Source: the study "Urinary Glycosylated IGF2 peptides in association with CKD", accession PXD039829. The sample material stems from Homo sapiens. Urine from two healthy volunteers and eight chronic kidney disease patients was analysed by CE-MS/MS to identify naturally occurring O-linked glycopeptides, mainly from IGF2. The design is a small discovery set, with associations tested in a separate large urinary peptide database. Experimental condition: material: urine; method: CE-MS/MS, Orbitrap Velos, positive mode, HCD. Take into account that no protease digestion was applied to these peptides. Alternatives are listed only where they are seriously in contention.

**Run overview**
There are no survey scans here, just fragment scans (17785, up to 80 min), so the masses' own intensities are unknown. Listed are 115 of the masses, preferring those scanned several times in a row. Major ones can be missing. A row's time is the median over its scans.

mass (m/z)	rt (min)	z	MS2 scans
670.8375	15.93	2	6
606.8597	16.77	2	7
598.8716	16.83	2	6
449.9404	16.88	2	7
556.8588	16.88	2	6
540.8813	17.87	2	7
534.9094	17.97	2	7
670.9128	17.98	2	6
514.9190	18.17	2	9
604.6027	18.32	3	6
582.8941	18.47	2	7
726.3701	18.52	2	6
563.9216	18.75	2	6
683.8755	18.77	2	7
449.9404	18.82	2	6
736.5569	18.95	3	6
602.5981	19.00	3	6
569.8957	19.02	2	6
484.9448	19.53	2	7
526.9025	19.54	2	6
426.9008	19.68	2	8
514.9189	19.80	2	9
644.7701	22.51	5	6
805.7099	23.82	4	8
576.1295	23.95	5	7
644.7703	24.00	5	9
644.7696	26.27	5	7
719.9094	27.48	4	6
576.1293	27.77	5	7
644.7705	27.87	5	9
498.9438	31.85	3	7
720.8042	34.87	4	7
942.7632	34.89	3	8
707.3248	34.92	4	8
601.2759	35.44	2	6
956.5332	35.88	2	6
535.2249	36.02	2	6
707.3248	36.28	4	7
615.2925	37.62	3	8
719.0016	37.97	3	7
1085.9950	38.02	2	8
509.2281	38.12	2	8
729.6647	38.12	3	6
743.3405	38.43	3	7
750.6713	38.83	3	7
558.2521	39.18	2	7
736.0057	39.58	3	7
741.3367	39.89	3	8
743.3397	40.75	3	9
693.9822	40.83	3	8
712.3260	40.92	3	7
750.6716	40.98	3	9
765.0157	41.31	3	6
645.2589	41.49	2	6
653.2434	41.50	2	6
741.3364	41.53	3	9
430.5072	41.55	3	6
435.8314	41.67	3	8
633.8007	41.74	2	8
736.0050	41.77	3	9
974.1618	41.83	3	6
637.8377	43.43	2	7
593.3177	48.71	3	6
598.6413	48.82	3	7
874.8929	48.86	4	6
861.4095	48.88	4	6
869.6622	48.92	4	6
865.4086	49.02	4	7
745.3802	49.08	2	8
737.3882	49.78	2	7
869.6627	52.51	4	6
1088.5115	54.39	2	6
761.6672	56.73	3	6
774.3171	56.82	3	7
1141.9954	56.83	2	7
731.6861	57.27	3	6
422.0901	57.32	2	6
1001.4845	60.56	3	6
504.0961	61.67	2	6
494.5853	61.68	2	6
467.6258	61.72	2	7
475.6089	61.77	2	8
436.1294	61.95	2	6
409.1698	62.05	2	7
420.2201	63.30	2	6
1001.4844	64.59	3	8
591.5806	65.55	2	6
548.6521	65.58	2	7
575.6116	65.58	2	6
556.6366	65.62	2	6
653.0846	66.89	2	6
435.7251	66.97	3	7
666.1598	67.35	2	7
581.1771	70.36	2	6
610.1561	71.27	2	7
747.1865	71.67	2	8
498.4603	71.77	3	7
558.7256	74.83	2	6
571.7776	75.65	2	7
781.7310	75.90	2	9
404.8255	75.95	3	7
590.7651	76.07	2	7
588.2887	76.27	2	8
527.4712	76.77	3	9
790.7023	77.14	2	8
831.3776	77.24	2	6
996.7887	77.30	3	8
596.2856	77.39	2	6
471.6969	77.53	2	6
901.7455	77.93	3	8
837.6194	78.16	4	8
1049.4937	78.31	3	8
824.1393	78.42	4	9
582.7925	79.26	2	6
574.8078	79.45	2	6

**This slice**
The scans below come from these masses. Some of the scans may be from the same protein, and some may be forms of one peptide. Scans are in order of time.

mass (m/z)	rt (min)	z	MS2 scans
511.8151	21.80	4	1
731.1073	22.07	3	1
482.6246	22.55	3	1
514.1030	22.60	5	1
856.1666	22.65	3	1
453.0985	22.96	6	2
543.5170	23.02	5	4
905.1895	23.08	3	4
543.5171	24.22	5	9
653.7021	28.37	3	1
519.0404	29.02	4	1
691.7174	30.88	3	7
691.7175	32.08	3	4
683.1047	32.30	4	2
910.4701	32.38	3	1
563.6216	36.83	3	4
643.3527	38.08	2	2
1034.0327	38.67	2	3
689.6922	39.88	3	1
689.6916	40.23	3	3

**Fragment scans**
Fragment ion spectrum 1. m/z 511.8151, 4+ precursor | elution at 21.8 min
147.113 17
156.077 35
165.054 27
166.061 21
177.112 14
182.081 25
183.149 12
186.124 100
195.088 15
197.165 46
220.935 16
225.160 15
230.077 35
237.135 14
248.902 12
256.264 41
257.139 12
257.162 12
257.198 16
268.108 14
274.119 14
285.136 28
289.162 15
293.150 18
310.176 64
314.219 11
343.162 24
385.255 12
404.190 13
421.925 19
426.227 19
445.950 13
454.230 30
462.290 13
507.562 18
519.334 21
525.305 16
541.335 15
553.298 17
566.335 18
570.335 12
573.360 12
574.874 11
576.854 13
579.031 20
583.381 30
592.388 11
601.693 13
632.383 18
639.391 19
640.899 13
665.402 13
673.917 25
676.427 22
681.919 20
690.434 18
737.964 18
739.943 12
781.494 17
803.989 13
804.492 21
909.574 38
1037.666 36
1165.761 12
Likeliest peptide: KIDNVKKARVQVVAGKKY [confident, 99%]
Protein: Kininogen-1 (KNG1, P01042)
Explained peaks: 182.08 = y1; 225.16 = b2-NH3; 257.16 = AGK internal; 293.15 = y2-NH3; 310.18 = y2; 314.22 = GKK internal; 343.16 = IDN internal; 385.26 = AGKK internal; 454.23 = b4-NH3; 507.56 = parent-NH3++++; 553.30 = b5-NH3; 566.34 = y5; 570.34 = b5; 576.85 = b10++; 579.03 = b16+++; 601.69 = y16+++; 632.38 = b11-NH3++; 639.39 = y17+++; 640.90 = b11++; 665.40 = y6; 673.92 = y12++; 681.92 = b12-NH3++; 690.43 = b12++; 737.96 = y13++; 803.99 = b15++; 804.49 = b15++ iso1

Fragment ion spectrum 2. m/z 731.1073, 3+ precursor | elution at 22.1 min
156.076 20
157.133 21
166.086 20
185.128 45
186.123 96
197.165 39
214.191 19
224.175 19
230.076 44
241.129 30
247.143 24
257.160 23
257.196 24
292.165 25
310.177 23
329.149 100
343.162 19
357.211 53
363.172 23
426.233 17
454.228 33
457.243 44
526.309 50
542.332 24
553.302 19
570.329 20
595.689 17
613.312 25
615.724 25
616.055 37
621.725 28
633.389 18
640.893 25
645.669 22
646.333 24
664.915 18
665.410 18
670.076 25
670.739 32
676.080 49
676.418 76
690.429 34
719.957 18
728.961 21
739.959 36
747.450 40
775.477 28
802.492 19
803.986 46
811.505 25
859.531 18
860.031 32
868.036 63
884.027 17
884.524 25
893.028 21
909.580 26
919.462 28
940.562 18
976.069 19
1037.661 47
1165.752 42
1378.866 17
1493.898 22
Compared with scan 1, the neutral mass is about 147.07 Da heavier. The peaks in common include scan 1's b5, b11++, b12++ and b15++. Shifted by that mass, divided by the ion's charge: that scan's y1 to 329.15 (y2 here), y2 to 457.24 (y3 here), y12++ to 747.45 (y13++ here), y13++ to 811.51 (y14++ here).
Likeliest peptide: KIDNVKKARVQVVAGKKYF [confident, 99%]
Protein: Kininogen-1 (KNG1, P01042)
Explained peaks: 166.09 = y1; 214.19 = a2; 224.18 = b2-H2O; 257.16 = AGK internal; 329.15 = y2; 343.16 = IDN internal; 357.21 = b3; 454.23 = b4-NH3; 457.24 = y3; 542.33 = a5; 553.30 = b5-NH3; 570.33 = b5; 640.89 = b11++; 690.43 = b12++; 739.96 = b13++; 747.45 = y13++; 775.48 = b14++; 803.99 = b15++; 811.51 = y14++; 859.53 = b16-NH3++; 860.03 = b16-NH3++ iso1; 868.04 = b16++; 1493.90 = y13

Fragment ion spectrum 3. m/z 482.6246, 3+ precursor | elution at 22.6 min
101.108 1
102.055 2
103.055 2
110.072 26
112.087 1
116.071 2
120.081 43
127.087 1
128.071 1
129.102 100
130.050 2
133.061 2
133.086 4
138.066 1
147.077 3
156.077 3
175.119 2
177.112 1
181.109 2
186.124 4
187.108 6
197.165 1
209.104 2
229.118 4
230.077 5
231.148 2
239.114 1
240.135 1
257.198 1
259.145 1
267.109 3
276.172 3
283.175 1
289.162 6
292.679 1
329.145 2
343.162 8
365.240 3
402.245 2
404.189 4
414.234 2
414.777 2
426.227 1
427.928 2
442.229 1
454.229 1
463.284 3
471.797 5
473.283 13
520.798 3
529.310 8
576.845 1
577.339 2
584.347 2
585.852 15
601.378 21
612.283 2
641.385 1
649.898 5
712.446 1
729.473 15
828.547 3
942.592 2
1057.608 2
Likeliest peptide: FKIDNVKKARVQ [confident, 99%]
Protein: Kininogen-1 (KNG1, P01042)
Explained peaks: 101.11 = imm K; 112.09 = imm R-NH3; 120.08 = imm F; 130.05 = y1-NH3; 147.08 = y1; 186.12 = b3-H2O++; 229.12 = y2-NH3; 230.08 = DN internal; 257.20 = KK internal; 259.15 = b2-NH3; 276.17 = b2; 292.68 = y5-NH3++; 329.15 = DNV internal; 343.16 = IDN internal; 365.24 = y6++; 402.25 = y3; 414.78 = y7++; 442.23 = IDNV internal; 463.28 = y8-NH3++; 471.80 = y8++; 473.28 = y4; 520.80 = y9-NH3++; 529.31 = y9++; 576.85 = y10-H2O++; 577.34 = y10-NH3++; 584.35 = y5-NH3; 585.85 = y10++; 601.38 = y5; 649.90 = y11++; 712.45 = y6-NH3; 729.47 = y6; 828.55 = y7; 942.59 = y8; 1057.61 = y9

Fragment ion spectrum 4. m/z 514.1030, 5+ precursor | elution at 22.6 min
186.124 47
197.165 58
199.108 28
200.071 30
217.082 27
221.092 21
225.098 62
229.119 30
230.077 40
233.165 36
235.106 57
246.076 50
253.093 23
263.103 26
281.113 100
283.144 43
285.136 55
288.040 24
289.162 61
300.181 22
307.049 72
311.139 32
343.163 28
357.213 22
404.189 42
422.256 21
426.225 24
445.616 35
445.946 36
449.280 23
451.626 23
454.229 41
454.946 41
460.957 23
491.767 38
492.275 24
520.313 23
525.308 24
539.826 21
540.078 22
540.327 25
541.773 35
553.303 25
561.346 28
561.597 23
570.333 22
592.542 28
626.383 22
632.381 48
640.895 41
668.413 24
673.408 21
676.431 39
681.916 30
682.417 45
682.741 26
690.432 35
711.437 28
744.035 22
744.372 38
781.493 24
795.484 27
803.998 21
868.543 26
Against scan 2, this peptide measures about 375.18 Da heavier. The peaks in common include that scan's b3, b5, b11++, b12++ and b15++.
Likeliest peptide: KIDNVKKARVQVVAGKKYFIDF [probable, 90%]
Protein: Kininogen-1 (KNG1, P01042)
Explained peaks: 263.10 = y2-H2O; 281.11 = y2; 343.16 = IDN internal; 357.21 = b3; 449.28 = b8++; 454.23 = b4-NH3; 553.30 = b5-NH3; 570.33 = b5; 632.38 = b11-NH3++; 640.90 = b11++; 681.92 = b12-NH3++; 682.42 = b12-NH3++ iso1; 690.43 = b12++; 795.48 = b15-NH3++; 804.00 = b15++

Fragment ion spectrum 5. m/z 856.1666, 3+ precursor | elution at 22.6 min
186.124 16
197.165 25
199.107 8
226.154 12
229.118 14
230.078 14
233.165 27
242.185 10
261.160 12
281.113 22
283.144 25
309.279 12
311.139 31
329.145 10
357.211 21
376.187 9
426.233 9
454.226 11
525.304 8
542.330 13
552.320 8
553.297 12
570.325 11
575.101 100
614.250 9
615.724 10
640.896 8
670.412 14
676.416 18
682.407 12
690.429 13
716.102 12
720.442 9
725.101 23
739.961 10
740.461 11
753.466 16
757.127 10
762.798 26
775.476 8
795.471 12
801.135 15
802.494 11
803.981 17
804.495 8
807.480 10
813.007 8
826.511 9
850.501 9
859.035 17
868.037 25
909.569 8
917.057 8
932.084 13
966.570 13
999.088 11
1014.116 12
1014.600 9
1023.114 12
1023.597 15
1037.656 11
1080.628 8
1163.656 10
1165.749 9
The same neutral mass as scan 4, at another charge and at about the same time. The peaks in common include that scan's b3, b5, b11++, b12++, b15++ and y2.
Likeliest peptide: KIDNVKKARVQVVAGKKYFIDF [confident, 99%]
Protein: Kininogen-1 (KNG1, P01042)
Explained peaks: 242.19 = b2; 281.11 = y2; 329.15 = DNV internal; 357.21 = b3; 376.19 = y3-H2O; 454.23 = b4-NH3; 542.33 = a5; 552.32 = b5-H2O; 553.30 = b5-NH3; 570.33 = b5; 640.90 = b11++; 690.43 = b12++; 739.96 = b13++; 740.46 = b13++ iso1; 775.48 = b14++; 795.47 = b15-NH3++; 803.98 = b15++; 826.51 = b7; 850.50 = parent-NH3+++; 859.04 = b16-H2O++; 868.04 = b16++; 932.08 = b17++; 999.09 = y17++

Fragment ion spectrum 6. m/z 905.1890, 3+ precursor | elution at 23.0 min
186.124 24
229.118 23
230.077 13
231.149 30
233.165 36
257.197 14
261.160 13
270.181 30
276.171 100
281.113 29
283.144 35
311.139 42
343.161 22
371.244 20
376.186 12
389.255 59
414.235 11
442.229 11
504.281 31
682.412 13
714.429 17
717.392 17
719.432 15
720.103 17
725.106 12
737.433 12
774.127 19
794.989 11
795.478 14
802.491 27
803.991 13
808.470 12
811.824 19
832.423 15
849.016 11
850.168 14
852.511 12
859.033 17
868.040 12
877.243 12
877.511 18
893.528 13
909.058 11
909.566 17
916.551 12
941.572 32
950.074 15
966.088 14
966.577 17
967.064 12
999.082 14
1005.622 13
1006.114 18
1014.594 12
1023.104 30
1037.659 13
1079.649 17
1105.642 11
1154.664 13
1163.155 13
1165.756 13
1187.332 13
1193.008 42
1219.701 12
Against scan 4, this peptide measures about 147.07 Da heavier. The peaks in common include scan 4's y2. Shifted by that mass, divided by the ion's charge: that scan's b3 to 504.28 (b4 here), b5 to 717.39 (b6 here), b11++ to 714.43 (b12++ here).
Likeliest peptide: FKIDNVKKARVQVVAGKKYFIDF [probable, 90%]
Protein: Kininogen-1 (KNG1, P01042)
Explained peaks: 186.12 = b3-H2O++; 270.18 = VVA internal; 276.17 = b2; 281.11 = y2; 343.16 = IDN internal; 371.24 = b3-H2O; 376.19 = y3-H2O; 389.26 = b3; 442.23 = IDNV internal; 504.28 = b4; 714.43 = b12++; 717.39 = b6; 832.42 = y6; 849.02 = b15++; 941.57 = b17++; 999.08 = y17++; 1005.62 = b18++; 1006.11 = b18++ iso1; 1105.64 = y19++; 1163.16 = y20++; 1219.70 = y21++

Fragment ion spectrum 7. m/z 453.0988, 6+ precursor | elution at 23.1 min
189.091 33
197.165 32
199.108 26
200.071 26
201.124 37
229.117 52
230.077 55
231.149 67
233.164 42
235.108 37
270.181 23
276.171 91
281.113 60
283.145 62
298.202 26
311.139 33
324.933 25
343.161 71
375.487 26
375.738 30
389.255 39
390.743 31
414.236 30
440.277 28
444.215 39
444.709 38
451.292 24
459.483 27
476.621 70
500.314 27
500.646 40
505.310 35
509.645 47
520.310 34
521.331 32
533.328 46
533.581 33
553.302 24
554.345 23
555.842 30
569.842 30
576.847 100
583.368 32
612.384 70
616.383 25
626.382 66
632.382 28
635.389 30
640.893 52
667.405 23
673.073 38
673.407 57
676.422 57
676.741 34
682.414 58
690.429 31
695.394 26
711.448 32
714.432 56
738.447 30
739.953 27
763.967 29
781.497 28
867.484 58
The same neutral mass as scan 6, at another charge and at about the same time. Recurring here: scan 6's b2, b3, b12++ and y2.
Likeliest peptide: FKIDNVKKARVQVVAGKKYFIDF [possible, 60%]
Protein: Kininogen-1 (KNG1, P01042), if the peptide is right
Explained peaks: 276.17 = b2; 281.11 = y2; 389.26 = b3; 476.62 = b12+++; 509.65 = b13+++; 714.43 = b12++; 763.97 = b13++

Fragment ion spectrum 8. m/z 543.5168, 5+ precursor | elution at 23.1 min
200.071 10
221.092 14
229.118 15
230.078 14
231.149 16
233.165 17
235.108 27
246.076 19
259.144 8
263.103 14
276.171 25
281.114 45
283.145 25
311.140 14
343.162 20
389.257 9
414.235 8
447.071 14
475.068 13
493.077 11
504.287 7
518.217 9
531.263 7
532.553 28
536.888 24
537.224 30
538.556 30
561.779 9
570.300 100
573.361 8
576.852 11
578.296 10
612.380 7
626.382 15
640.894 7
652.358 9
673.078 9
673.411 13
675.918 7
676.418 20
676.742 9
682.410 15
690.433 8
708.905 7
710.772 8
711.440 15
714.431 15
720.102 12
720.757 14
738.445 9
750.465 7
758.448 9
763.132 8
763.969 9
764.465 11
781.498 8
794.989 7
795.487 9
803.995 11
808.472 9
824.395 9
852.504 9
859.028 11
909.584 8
The same neutral mass as scan 6, in a different charge state and at about the same time. Recurring here: scan 6's b2, b3, b4, b12++ and y2.
Likeliest peptide: FKIDNVKKARVQVVAGKKYFIDF [probable, 90%]
Protein: Kininogen-1 (KNG1, P01042)
Explained peaks: 259.14 = b2-NH3; 263.10 = y2-H2O; 276.17 = b2; 281.11 = y2; 389.26 = b3; 414.24 = b7-H2O++; 504.29 = b4; 714.43 = b12++; 763.97 = b13++; 764.47 = b13++ iso1

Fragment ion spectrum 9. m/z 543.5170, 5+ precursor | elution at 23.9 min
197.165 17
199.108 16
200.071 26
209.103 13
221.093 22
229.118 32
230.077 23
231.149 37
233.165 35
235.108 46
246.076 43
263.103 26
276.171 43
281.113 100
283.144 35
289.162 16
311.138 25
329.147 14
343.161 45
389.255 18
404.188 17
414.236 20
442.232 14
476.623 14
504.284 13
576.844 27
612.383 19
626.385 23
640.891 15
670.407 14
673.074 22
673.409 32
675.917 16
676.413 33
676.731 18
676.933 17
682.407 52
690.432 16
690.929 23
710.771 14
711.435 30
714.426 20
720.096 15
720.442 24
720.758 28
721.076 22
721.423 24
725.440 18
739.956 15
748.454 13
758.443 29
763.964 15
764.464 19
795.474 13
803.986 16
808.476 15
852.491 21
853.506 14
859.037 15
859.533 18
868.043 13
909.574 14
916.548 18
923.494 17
Same precursor as scan 8. The peaks in common include scan 8's b2, b3, b4, b12++, b13++ and y2.
Likeliest peptide: FKIDNVKKARVQVVAGKKYFIDF [probable, 90%]
Protein: Kininogen-1 (KNG1, P01042)
Explained peaks: 263.10 = y2-H2O; 276.17 = b2; 281.11 = y2; 389.26 = b3; 476.62 = b12+++; 504.28 = b4; 714.43 = b12++; 763.96 = b13++; 764.46 = b13++ iso1

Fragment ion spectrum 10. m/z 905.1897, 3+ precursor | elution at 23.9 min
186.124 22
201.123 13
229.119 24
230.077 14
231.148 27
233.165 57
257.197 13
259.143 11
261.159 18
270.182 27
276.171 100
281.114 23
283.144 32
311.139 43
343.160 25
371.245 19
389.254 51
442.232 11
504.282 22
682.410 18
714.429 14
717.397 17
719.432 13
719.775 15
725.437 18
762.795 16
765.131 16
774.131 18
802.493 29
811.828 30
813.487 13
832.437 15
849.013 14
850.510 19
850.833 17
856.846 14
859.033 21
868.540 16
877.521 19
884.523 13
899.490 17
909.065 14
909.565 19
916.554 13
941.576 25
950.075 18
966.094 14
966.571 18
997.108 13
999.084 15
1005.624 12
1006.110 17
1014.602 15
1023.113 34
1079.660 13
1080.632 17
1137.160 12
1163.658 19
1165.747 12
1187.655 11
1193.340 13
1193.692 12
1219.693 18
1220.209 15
The same neutral mass as scan 8, in a different charge state. Shared peaks include scan 8's b2, b3, b4, b12++ and y2.
Likeliest peptide: FKIDNVKKARVQVVAGKKYFIDF [confident, 99%]
Protein: Kininogen-1 (KNG1, P01042)
Explained peaks: 186.12 = b3-H2O++; 259.14 = b2-NH3; 270.18 = VVA internal; 276.17 = b2; 281.11 = y2; 343.16 = IDN internal; 371.25 = b3-H2O; 389.25 = b3; 442.23 = IDNV internal; 504.28 = b4; 714.43 = b12++; 717.40 = b6; 813.49 = b14++; 832.44 = y6; 849.01 = b15++; 877.52 = b16++; 941.58 = b17++; 997.11 = b18-NH3++; 999.08 = y17++; 1005.62 = b18++; 1187.66 = y10; 1219.69 = y21++

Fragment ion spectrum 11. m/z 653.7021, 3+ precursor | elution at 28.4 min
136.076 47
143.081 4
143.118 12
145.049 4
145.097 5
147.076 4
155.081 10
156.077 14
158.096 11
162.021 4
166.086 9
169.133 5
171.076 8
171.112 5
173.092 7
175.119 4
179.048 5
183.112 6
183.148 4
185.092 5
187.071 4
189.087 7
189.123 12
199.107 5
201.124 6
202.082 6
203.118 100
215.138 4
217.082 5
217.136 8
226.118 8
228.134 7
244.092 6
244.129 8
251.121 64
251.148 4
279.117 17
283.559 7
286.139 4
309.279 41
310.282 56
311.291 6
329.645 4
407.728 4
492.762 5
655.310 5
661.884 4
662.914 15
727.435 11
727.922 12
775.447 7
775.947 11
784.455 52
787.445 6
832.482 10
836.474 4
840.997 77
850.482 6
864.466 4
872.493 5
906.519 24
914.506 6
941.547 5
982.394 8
Likeliest peptide: FMLNEVKRAQRQVVAGL [confident, 99%]
Protein: Kininogen-1 (KNG1, P01042)
Explained peaks: 171.11 = y2-H2O; 189.12 = y2; 228.13 = VAG internal; 251.12 = a2; 279.12 = b2; 662.91 = y12++; 727.44 = y13++; 775.45 = y14-H2O++; 775.95 = y14-NH3++; 784.46 = y14++; 832.48 = y15-NH3++; 841.00 = y15++; 850.48 = b14++; 906.52 = y16++; 914.51 = b16++; 941.55 = y9

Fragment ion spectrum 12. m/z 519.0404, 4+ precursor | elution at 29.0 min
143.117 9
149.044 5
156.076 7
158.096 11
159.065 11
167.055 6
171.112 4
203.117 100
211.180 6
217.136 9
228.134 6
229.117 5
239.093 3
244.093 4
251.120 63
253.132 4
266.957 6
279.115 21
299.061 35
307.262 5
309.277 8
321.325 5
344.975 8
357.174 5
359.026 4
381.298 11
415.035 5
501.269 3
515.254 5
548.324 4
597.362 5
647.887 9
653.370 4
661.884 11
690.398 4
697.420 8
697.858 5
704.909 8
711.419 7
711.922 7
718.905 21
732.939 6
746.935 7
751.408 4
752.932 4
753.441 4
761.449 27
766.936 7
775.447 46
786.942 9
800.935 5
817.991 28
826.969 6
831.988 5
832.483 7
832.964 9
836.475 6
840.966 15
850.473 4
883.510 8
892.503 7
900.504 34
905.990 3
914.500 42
Relative to scan 11, the neutral mass is about 114.05 Da heavier. Recurring here: that scan's b2, b14++ and b16++.
Likeliest peptide: FMLNEVKRAQRQVVAGLN [probable, 90%]
Protein: Kininogen-1 (KNG1, P01042)
Explained peaks: 228.13 = y2-H2O; 229.12 = y2-NH3; 251.12 = a2; 279.12 = b2; 357.17 = y4-NH3; 501.27 = b12+++; 661.88 = y12-NH3++; 711.42 = y13-NH3++; 711.92 = y13-NH3++ iso1; 751.41 = b12++; 775.45 = y14-H2O++; 800.94 = b13++; 832.96 = y15-NH3++; 850.47 = b14++; 905.99 = b16-NH3++; 914.50 = b16++

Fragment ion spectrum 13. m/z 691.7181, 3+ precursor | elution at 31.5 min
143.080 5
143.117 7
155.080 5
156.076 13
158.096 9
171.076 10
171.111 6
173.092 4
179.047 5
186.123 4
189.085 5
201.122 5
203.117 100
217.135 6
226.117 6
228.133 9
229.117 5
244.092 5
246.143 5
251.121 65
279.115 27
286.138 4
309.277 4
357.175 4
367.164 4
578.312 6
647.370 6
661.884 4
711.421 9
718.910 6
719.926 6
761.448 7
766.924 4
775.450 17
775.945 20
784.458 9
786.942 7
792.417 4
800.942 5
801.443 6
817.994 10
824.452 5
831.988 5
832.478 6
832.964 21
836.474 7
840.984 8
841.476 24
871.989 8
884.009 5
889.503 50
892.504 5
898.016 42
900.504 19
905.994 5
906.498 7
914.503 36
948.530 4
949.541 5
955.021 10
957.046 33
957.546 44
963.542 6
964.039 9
Same neutral mass as scan 12, at another charge, but 2 min later. The peaks in common include scan 12's b2, b13++ and b16++.
Likeliest peptide: FMLNEVKRAQRQVVAGLN [probable, 90%]
Protein: Kininogen-1 (KNG1, P01042)
Explained peaks: 143.12 = VA-CO internal; 171.11 = VA internal; 228.13 = y2-H2O; 229.12 = y2-NH3; 244.09 = NE internal; 246.14 = y2; 251.12 = a2; 279.12 = b2; 286.14 = y3-NH3; 357.18 = y4-NH3; 661.88 = y12-NH3++; 711.42 = y13-NH3++; 719.93 = y13++; 775.45 = y14-H2O++; 775.95 = y14-NH3++; 784.46 = y14++; 792.42 = b13-NH3++; 800.94 = b13++; 801.44 = b13++ iso1; 832.48 = y15-H2O++; 832.96 = y15-NH3++; 841.48 = y15++; 889.50 = y16-NH3++; 898.02 = y16++; 905.99 = b16-NH3++; 906.50 = b16-NH3++ iso1; 914.50 = b16++; 955.02 = y17-NH3++; 963.54 = y17++; 964.04 = y17++ iso1

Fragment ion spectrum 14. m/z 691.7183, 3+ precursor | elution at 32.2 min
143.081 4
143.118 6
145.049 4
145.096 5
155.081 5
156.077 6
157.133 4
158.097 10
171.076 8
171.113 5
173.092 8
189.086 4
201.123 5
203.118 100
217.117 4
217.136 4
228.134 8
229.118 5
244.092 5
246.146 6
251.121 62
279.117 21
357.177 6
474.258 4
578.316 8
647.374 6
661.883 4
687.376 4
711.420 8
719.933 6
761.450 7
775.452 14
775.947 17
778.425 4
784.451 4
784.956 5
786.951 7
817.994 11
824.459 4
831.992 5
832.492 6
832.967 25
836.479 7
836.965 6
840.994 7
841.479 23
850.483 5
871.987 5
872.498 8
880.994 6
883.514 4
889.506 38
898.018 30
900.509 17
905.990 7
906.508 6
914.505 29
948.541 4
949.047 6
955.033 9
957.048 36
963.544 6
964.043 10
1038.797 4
Same neutral mass as scan 12, at another charge, but 3 min later. The peaks in common include that scan's b2, b14++ and b16++.
Likeliest peptide: FMLNEVKRAQRQVVAGLN [probable, 90%]
Protein: Kininogen-1 (KNG1, P01042)
Explained peaks: 143.12 = VA-CO internal; 171.11 = VA internal; 228.13 = y2-H2O; 229.12 = y2-NH3; 244.09 = NE internal; 246.15 = y2; 251.12 = a2; 279.12 = b2; 357.18 = y4-NH3; 661.88 = y12-NH3++; 687.38 = b11++; 711.42 = y13-NH3++; 719.93 = y13++; 775.45 = y14-H2O++; 775.95 = y14-NH3++; 784.45 = y14++; 784.96 = y14++ iso1; 832.97 = y15-NH3++; 841.48 = y15++; 850.48 = b14++; 889.51 = y16-NH3++; 898.02 = y16++; 905.99 = b16-NH3++; 914.51 = b16++; 955.03 = y17-NH3++; 963.54 = y17++; 964.04 = y17++ iso1

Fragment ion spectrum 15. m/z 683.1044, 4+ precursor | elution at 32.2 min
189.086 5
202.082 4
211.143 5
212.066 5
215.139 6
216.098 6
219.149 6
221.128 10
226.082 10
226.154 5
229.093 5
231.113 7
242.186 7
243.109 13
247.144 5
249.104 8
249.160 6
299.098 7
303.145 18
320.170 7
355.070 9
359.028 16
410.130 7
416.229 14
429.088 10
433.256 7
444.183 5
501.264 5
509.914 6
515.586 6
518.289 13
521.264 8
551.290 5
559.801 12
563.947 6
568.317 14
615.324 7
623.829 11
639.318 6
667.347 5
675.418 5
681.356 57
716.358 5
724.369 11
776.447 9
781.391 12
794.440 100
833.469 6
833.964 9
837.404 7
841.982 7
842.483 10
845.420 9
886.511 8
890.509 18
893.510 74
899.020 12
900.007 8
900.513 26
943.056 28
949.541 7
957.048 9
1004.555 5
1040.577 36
Likeliest peptide: AALKKYNSQNQSNNQFVLYRITE [confident, 99%]
Protein: Kininogen-1 (KNG1, P01042)
Explained peaks: 202.08 = NS internal; 215.14 = IT internal; 216.10 = SQ internal; 219.15 = FV-CO internal; 229.09 = NN internal; 242.19 = LK internal; 243.11 = QN internal; 247.14 = FV internal; 320.17 = YR internal; 433.26 = LYR internal; 444.18 = NSQN internal; 501.26 = y4-NH3; 518.29 = y4; 521.26 = b14+++; 551.29 = b10-NH3++; 559.80 = b10++; 563.95 = b15+++; 623.83 = b11++; 667.35 = b12++; 675.42 = b6; 681.36 = y5; 724.37 = b13++; 781.39 = b14++; 794.44 = y6; 845.42 = b15++; 893.51 = y7; 1004.56 = b9; 1040.58 = y8

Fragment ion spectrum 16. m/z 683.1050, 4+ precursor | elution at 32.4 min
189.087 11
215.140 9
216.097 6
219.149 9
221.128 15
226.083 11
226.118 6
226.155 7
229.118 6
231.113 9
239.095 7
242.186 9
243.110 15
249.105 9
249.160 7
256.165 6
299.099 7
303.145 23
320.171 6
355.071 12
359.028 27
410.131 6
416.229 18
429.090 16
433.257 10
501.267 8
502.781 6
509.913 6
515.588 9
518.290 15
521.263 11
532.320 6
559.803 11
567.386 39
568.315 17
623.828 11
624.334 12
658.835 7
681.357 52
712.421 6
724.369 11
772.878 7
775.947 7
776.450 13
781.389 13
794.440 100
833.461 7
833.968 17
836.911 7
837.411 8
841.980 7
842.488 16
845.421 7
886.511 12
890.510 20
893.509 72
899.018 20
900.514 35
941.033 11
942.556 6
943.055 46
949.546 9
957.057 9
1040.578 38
The same precursor as scan 15 and at about the same time. Recurring here: that scan's b14++, b14+++, b15++, y4, y5, y6, y7 and y8.
Likeliest peptide: AALKKYNSQNQSNNQFVLYRITE [confident, 99%]
Protein: Kininogen-1 (KNG1, P01042)
Explained peaks: 215.14 = IT internal; 216.10 = SQ internal; 242.19 = LK internal; 243.11 = QN internal; 249.11 = y2; 256.17 = b3; 320.17 = YR internal; 416.23 = b11+++; 433.26 = LYR internal; 501.27 = y4-NH3; 502.78 = b9++; 518.29 = y4; 521.26 = b14+++; 532.32 = VLYR internal; 559.80 = b10++; 623.83 = b11++; 624.33 = b11++ iso1; 658.84 = b12-NH3++; 681.36 = y5; 724.37 = b13++; 772.88 = b14-NH3++; 781.39 = b14++; 794.44 = y6; 836.91 = b15-NH3++; 837.41 = b15-NH3++ iso1; 845.42 = b15++; 893.51 = y7; 1040.58 = y8

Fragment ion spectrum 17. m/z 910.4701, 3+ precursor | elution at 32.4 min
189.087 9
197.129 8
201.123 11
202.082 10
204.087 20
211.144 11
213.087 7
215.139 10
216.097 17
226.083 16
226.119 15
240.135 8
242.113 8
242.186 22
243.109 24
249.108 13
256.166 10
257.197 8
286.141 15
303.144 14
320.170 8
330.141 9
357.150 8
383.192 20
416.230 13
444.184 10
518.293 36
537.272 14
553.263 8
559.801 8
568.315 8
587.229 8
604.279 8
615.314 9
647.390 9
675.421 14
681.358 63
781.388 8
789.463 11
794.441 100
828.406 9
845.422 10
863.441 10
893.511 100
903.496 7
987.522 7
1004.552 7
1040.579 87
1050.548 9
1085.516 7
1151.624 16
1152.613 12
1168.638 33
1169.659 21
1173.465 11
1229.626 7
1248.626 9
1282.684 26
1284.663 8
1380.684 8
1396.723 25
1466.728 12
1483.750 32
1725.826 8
The same neutral mass as scan 15, at another charge and at about the same time. Recurring here: that scan's b10++, b14++, b15++, y4, y5, y6, y7 and y8.
Likeliest peptide: AALKKYNSQNQSNNQFVLYRITE [confident, 99%]
Protein: Kininogen-1 (KNG1, P01042)
Explained peaks: 197.13 = IT-H2O internal; 202.08 = NS internal; 215.14 = IT internal; 216.10 = SQ internal; 242.19 = LK internal; 243.11 = QN internal; 249.11 = y2; 256.17 = b3; 257.20 = KK internal; 320.17 = YR internal; 330.14 = NSQ internal; 357.15 = NNQ internal; 444.18 = NSQN internal; 518.29 = y4; 559.80 = b10++; 615.31 = b11-NH3++; 675.42 = b6; 681.36 = y5; 781.39 = b14++; 789.46 = b7; 794.44 = y6; 845.42 = b15++; 893.51 = y7; 987.52 = b9-NH3; 1004.55 = b9; 1040.58 = y8; 1168.64 = y9; 1229.63 = b11-NH3; 1282.68 = y10; 1396.72 = y11; 1466.73 = y12-NH3; 1483.75 = y12

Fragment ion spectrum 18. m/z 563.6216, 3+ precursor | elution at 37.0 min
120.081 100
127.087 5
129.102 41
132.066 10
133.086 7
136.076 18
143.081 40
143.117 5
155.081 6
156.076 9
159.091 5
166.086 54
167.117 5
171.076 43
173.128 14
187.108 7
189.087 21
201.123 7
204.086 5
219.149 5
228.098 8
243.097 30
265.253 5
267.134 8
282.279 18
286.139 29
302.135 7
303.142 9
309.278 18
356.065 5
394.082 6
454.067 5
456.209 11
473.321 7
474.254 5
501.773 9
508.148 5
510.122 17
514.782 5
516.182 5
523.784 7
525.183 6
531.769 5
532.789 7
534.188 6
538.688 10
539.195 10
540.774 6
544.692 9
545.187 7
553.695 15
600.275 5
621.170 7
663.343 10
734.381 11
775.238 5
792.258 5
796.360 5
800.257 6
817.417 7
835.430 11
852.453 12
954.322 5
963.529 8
Likeliest peptide: YRITEATKTVGSDTF [confident, 99%]
Protein: Kininogen-1 (KNG1, P01042)
Explained peaks: 120.08 = imm F; 136.08 = imm Y; 166.09 = y1; 267.13 = y2; 302.14 = TEA internal; 303.14 = b2-NH3; 523.78 = b9-H2O++; 532.79 = b9++; 663.34 = b5; 734.38 = b6; 817.42 = b7-H2O; 835.43 = b7; 963.53 = b8

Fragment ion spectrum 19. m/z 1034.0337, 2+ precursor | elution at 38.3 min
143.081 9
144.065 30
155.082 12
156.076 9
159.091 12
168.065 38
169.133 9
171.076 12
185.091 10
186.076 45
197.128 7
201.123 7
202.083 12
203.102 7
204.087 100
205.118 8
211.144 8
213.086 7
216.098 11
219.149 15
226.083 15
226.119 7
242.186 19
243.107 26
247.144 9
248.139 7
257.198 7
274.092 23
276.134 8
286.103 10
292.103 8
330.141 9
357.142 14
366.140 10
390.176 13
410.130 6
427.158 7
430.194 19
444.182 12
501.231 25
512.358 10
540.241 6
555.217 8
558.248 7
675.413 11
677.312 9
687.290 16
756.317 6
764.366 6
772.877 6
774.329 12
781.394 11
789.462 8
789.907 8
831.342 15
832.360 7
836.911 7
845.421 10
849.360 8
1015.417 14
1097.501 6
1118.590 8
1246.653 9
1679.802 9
Against scan 17, the neutral mass is about 662.34 Da lighter. The peaks in common include that scan's b6, b7, b14++ and b15++.
Likeliest peptide: AALKKYNSQNQSNNQFVL [probable, 90%]
Protein: Kininogen-1 (KNG1, P01042)
Explained peaks: 143.08 = b2; 512.36 = b5; 675.41 = b6; 772.88 = b14-NH3++; 781.39 = b14++; 789.46 = b7; 836.91 = b15-NH3++; 845.42 = b15++; 1118.59 = b10; 1246.65 = b11

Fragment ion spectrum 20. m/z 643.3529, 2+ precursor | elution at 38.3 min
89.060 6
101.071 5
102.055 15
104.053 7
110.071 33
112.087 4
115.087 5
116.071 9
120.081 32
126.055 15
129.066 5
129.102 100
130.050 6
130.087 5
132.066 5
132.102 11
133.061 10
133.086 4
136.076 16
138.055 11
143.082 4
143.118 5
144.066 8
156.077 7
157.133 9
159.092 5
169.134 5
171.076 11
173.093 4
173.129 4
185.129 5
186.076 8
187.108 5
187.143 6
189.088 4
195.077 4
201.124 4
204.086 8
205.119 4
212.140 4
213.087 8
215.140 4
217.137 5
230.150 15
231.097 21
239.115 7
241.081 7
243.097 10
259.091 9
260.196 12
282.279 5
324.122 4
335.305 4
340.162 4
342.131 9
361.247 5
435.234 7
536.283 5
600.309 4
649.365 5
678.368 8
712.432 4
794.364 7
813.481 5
Likeliest peptide: EETLTHTITKL [probable, 90%]
Protein: Kininogen-1 (KNG1, P01042)
Explained peaks: 102.06 = a1; 110.07 = imm H; 132.10 = y1; 231.10 = a2; 241.08 = b2-H2O; 259.09 = b2; 260.20 = y2; 340.16 = THT internal; 342.13 = b3-H2O; 361.25 = y3; 712.43 = y6; 794.36 = b7-H2O; 813.48 = y7

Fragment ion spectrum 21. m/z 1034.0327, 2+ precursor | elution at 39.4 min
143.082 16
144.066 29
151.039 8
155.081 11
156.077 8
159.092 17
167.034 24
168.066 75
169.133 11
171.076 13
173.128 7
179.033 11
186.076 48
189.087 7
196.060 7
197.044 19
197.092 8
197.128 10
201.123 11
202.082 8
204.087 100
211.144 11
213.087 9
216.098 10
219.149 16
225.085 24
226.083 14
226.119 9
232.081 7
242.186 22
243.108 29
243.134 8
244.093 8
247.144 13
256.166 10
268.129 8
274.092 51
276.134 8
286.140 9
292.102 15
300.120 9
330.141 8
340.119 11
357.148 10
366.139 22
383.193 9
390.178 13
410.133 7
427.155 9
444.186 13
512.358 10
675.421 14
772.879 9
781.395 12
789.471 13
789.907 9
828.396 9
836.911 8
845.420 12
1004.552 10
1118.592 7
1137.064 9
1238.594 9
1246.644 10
Same precursor as scan 19. The peaks in common include that scan's b2, b5, b6, b7, b10, b11, b14++ and b15++.
Likeliest peptide: AALKKYNSQNQSNNQFVL [probable, 90%]
Protein: Kininogen-1 (KNG1, P01042)
Explained peaks: 143.08 = b2; 256.17 = b3; 512.36 = b5; 675.42 = b6; 772.88 = b14-NH3++; 781.40 = b14++; 789.47 = b7; 836.91 = b15-NH3++; 845.42 = b15++; 1004.55 = b9; 1118.59 = b10; 1246.64 = b11

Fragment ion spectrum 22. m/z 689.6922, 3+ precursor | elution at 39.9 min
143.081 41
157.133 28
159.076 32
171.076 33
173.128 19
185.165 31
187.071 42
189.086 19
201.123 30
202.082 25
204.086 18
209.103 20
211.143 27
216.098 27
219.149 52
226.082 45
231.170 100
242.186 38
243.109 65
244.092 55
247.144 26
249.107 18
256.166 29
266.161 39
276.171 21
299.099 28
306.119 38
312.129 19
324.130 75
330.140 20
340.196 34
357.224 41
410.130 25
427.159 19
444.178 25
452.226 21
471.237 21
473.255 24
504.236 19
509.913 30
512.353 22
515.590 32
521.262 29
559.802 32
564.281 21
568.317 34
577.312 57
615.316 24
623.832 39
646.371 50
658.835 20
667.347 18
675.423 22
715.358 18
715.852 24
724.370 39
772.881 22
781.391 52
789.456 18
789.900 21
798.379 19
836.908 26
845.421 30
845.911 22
Same neutral mass as scan 19, in a different charge state, but 2 min later. Recurring here: that scan's b2, b5, b6, b7, b14++ and b15++.
Likeliest peptide: AALKKYNSQNQSNNQFVL [confident, 99%]
Protein: Kininogen-1 (KNG1, P01042)
Explained peaks: 143.08 = b2; 231.17 = y2; 256.17 = b3; 312.13 = NSQ-H2O internal; 330.14 = NSQ internal; 512.35 = b5; 559.80 = b10++; 615.32 = b11-NH3++; 623.83 = b11++; 658.84 = b12-NH3++; 667.35 = b12++; 675.42 = b6; 715.36 = b13-H2O++; 715.85 = b13-NH3++; 724.37 = b13++; 772.88 = b14-NH3++; 781.39 = b14++; 789.46 = b7; 836.91 = b15-NH3++; 845.42 = b15++

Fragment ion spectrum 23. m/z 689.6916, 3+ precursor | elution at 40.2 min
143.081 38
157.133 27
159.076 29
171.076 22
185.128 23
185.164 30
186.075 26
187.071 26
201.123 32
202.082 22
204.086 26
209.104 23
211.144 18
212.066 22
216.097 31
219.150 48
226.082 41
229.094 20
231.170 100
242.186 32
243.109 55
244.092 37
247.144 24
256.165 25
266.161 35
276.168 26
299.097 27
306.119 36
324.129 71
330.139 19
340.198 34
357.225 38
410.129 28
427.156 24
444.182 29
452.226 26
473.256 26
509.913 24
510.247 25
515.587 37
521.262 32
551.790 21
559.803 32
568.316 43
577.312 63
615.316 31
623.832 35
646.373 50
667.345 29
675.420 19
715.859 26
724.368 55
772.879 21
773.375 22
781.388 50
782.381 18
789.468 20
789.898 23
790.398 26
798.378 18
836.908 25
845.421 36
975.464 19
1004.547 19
Same neutral mass as scan 19, at another charge, but 2 min later. Shared peaks include that scan's b2, b6, b7, b14++ and b15++.
Likeliest peptide: AALKKYNSQNQSNNQFVL [confident, 99%]
Protein: Kininogen-1 (KNG1, P01042)
Explained peaks: 143.08 = b2; 231.17 = y2; 256.17 = b3; 330.14 = NSQ internal; 444.18 = NSQN internal; 559.80 = b10++; 615.32 = b11-NH3++; 623.83 = b11++; 667.35 = b12++; 675.42 = b6; 715.86 = b13-NH3++; 724.37 = b13++; 772.88 = b14-NH3++; 773.38 = b14-NH3++ iso1; 781.39 = b14++; 789.47 = b7; 836.91 = b15-NH3++; 845.42 = b15++; 1004.55 = b9

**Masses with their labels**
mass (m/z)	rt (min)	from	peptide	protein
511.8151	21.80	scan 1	KIDNVKKARVQVVAGKKY	KNG1
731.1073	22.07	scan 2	KIDNVKKARVQVVAGKKYF	KNG1
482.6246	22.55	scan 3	FKIDNVKKARVQ	KNG1
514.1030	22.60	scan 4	KIDNVKKARVQVVAGKKYFIDF	KNG1
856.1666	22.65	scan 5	KIDNVKKARVQVVAGKKYFIDF	KNG1
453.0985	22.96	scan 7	FKIDNVKKARVQVVAGKKYFIDF (uncertain)	KNG1, if the peptide is right
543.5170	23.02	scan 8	FKIDNVKKARVQVVAGKKYFIDF	KNG1
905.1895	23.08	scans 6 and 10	FKIDNVKKARVQVVAGKKYFIDF	KNG1
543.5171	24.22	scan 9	FKIDNVKKARVQVVAGKKYFIDF	KNG1
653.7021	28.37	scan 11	FMLNEVKRAQRQVVAGL	KNG1
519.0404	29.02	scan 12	FMLNEVKRAQRQVVAGLN	KNG1
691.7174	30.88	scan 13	FMLNEVKRAQRQVVAGLN	KNG1
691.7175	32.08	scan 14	FMLNEVKRAQRQVVAGLN	KNG1
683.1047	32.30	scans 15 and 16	AALKKYNSQNQSNNQFVLYRITE	KNG1
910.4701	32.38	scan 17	AALKKYNSQNQSNNQFVLYRITE	KNG1
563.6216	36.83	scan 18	YRITEATKTVGSDTF	KNG1
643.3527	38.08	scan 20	EETLTHTITKL	KNG1
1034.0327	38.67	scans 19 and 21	AALKKYNSQNQSNNQFVL	KNG1
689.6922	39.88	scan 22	AALKKYNSQNQSNNQFVL	KNG1
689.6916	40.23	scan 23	AALKKYNSQNQSNNQFVL	KNG1

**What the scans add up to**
- Scans 1, 2, 3, 4, 5, 6, 8, 9, 10, 11, 12, 13, 14, 15, 16, 17, 18, 19, 20, 21, 22 and 23: 11 peptides of Kininogen-1 (KNG1, P01042). These scans cover residues 39-71, 177-194, 279-289 and 299-321 of its 644 residues. Scan 7 may belong here too.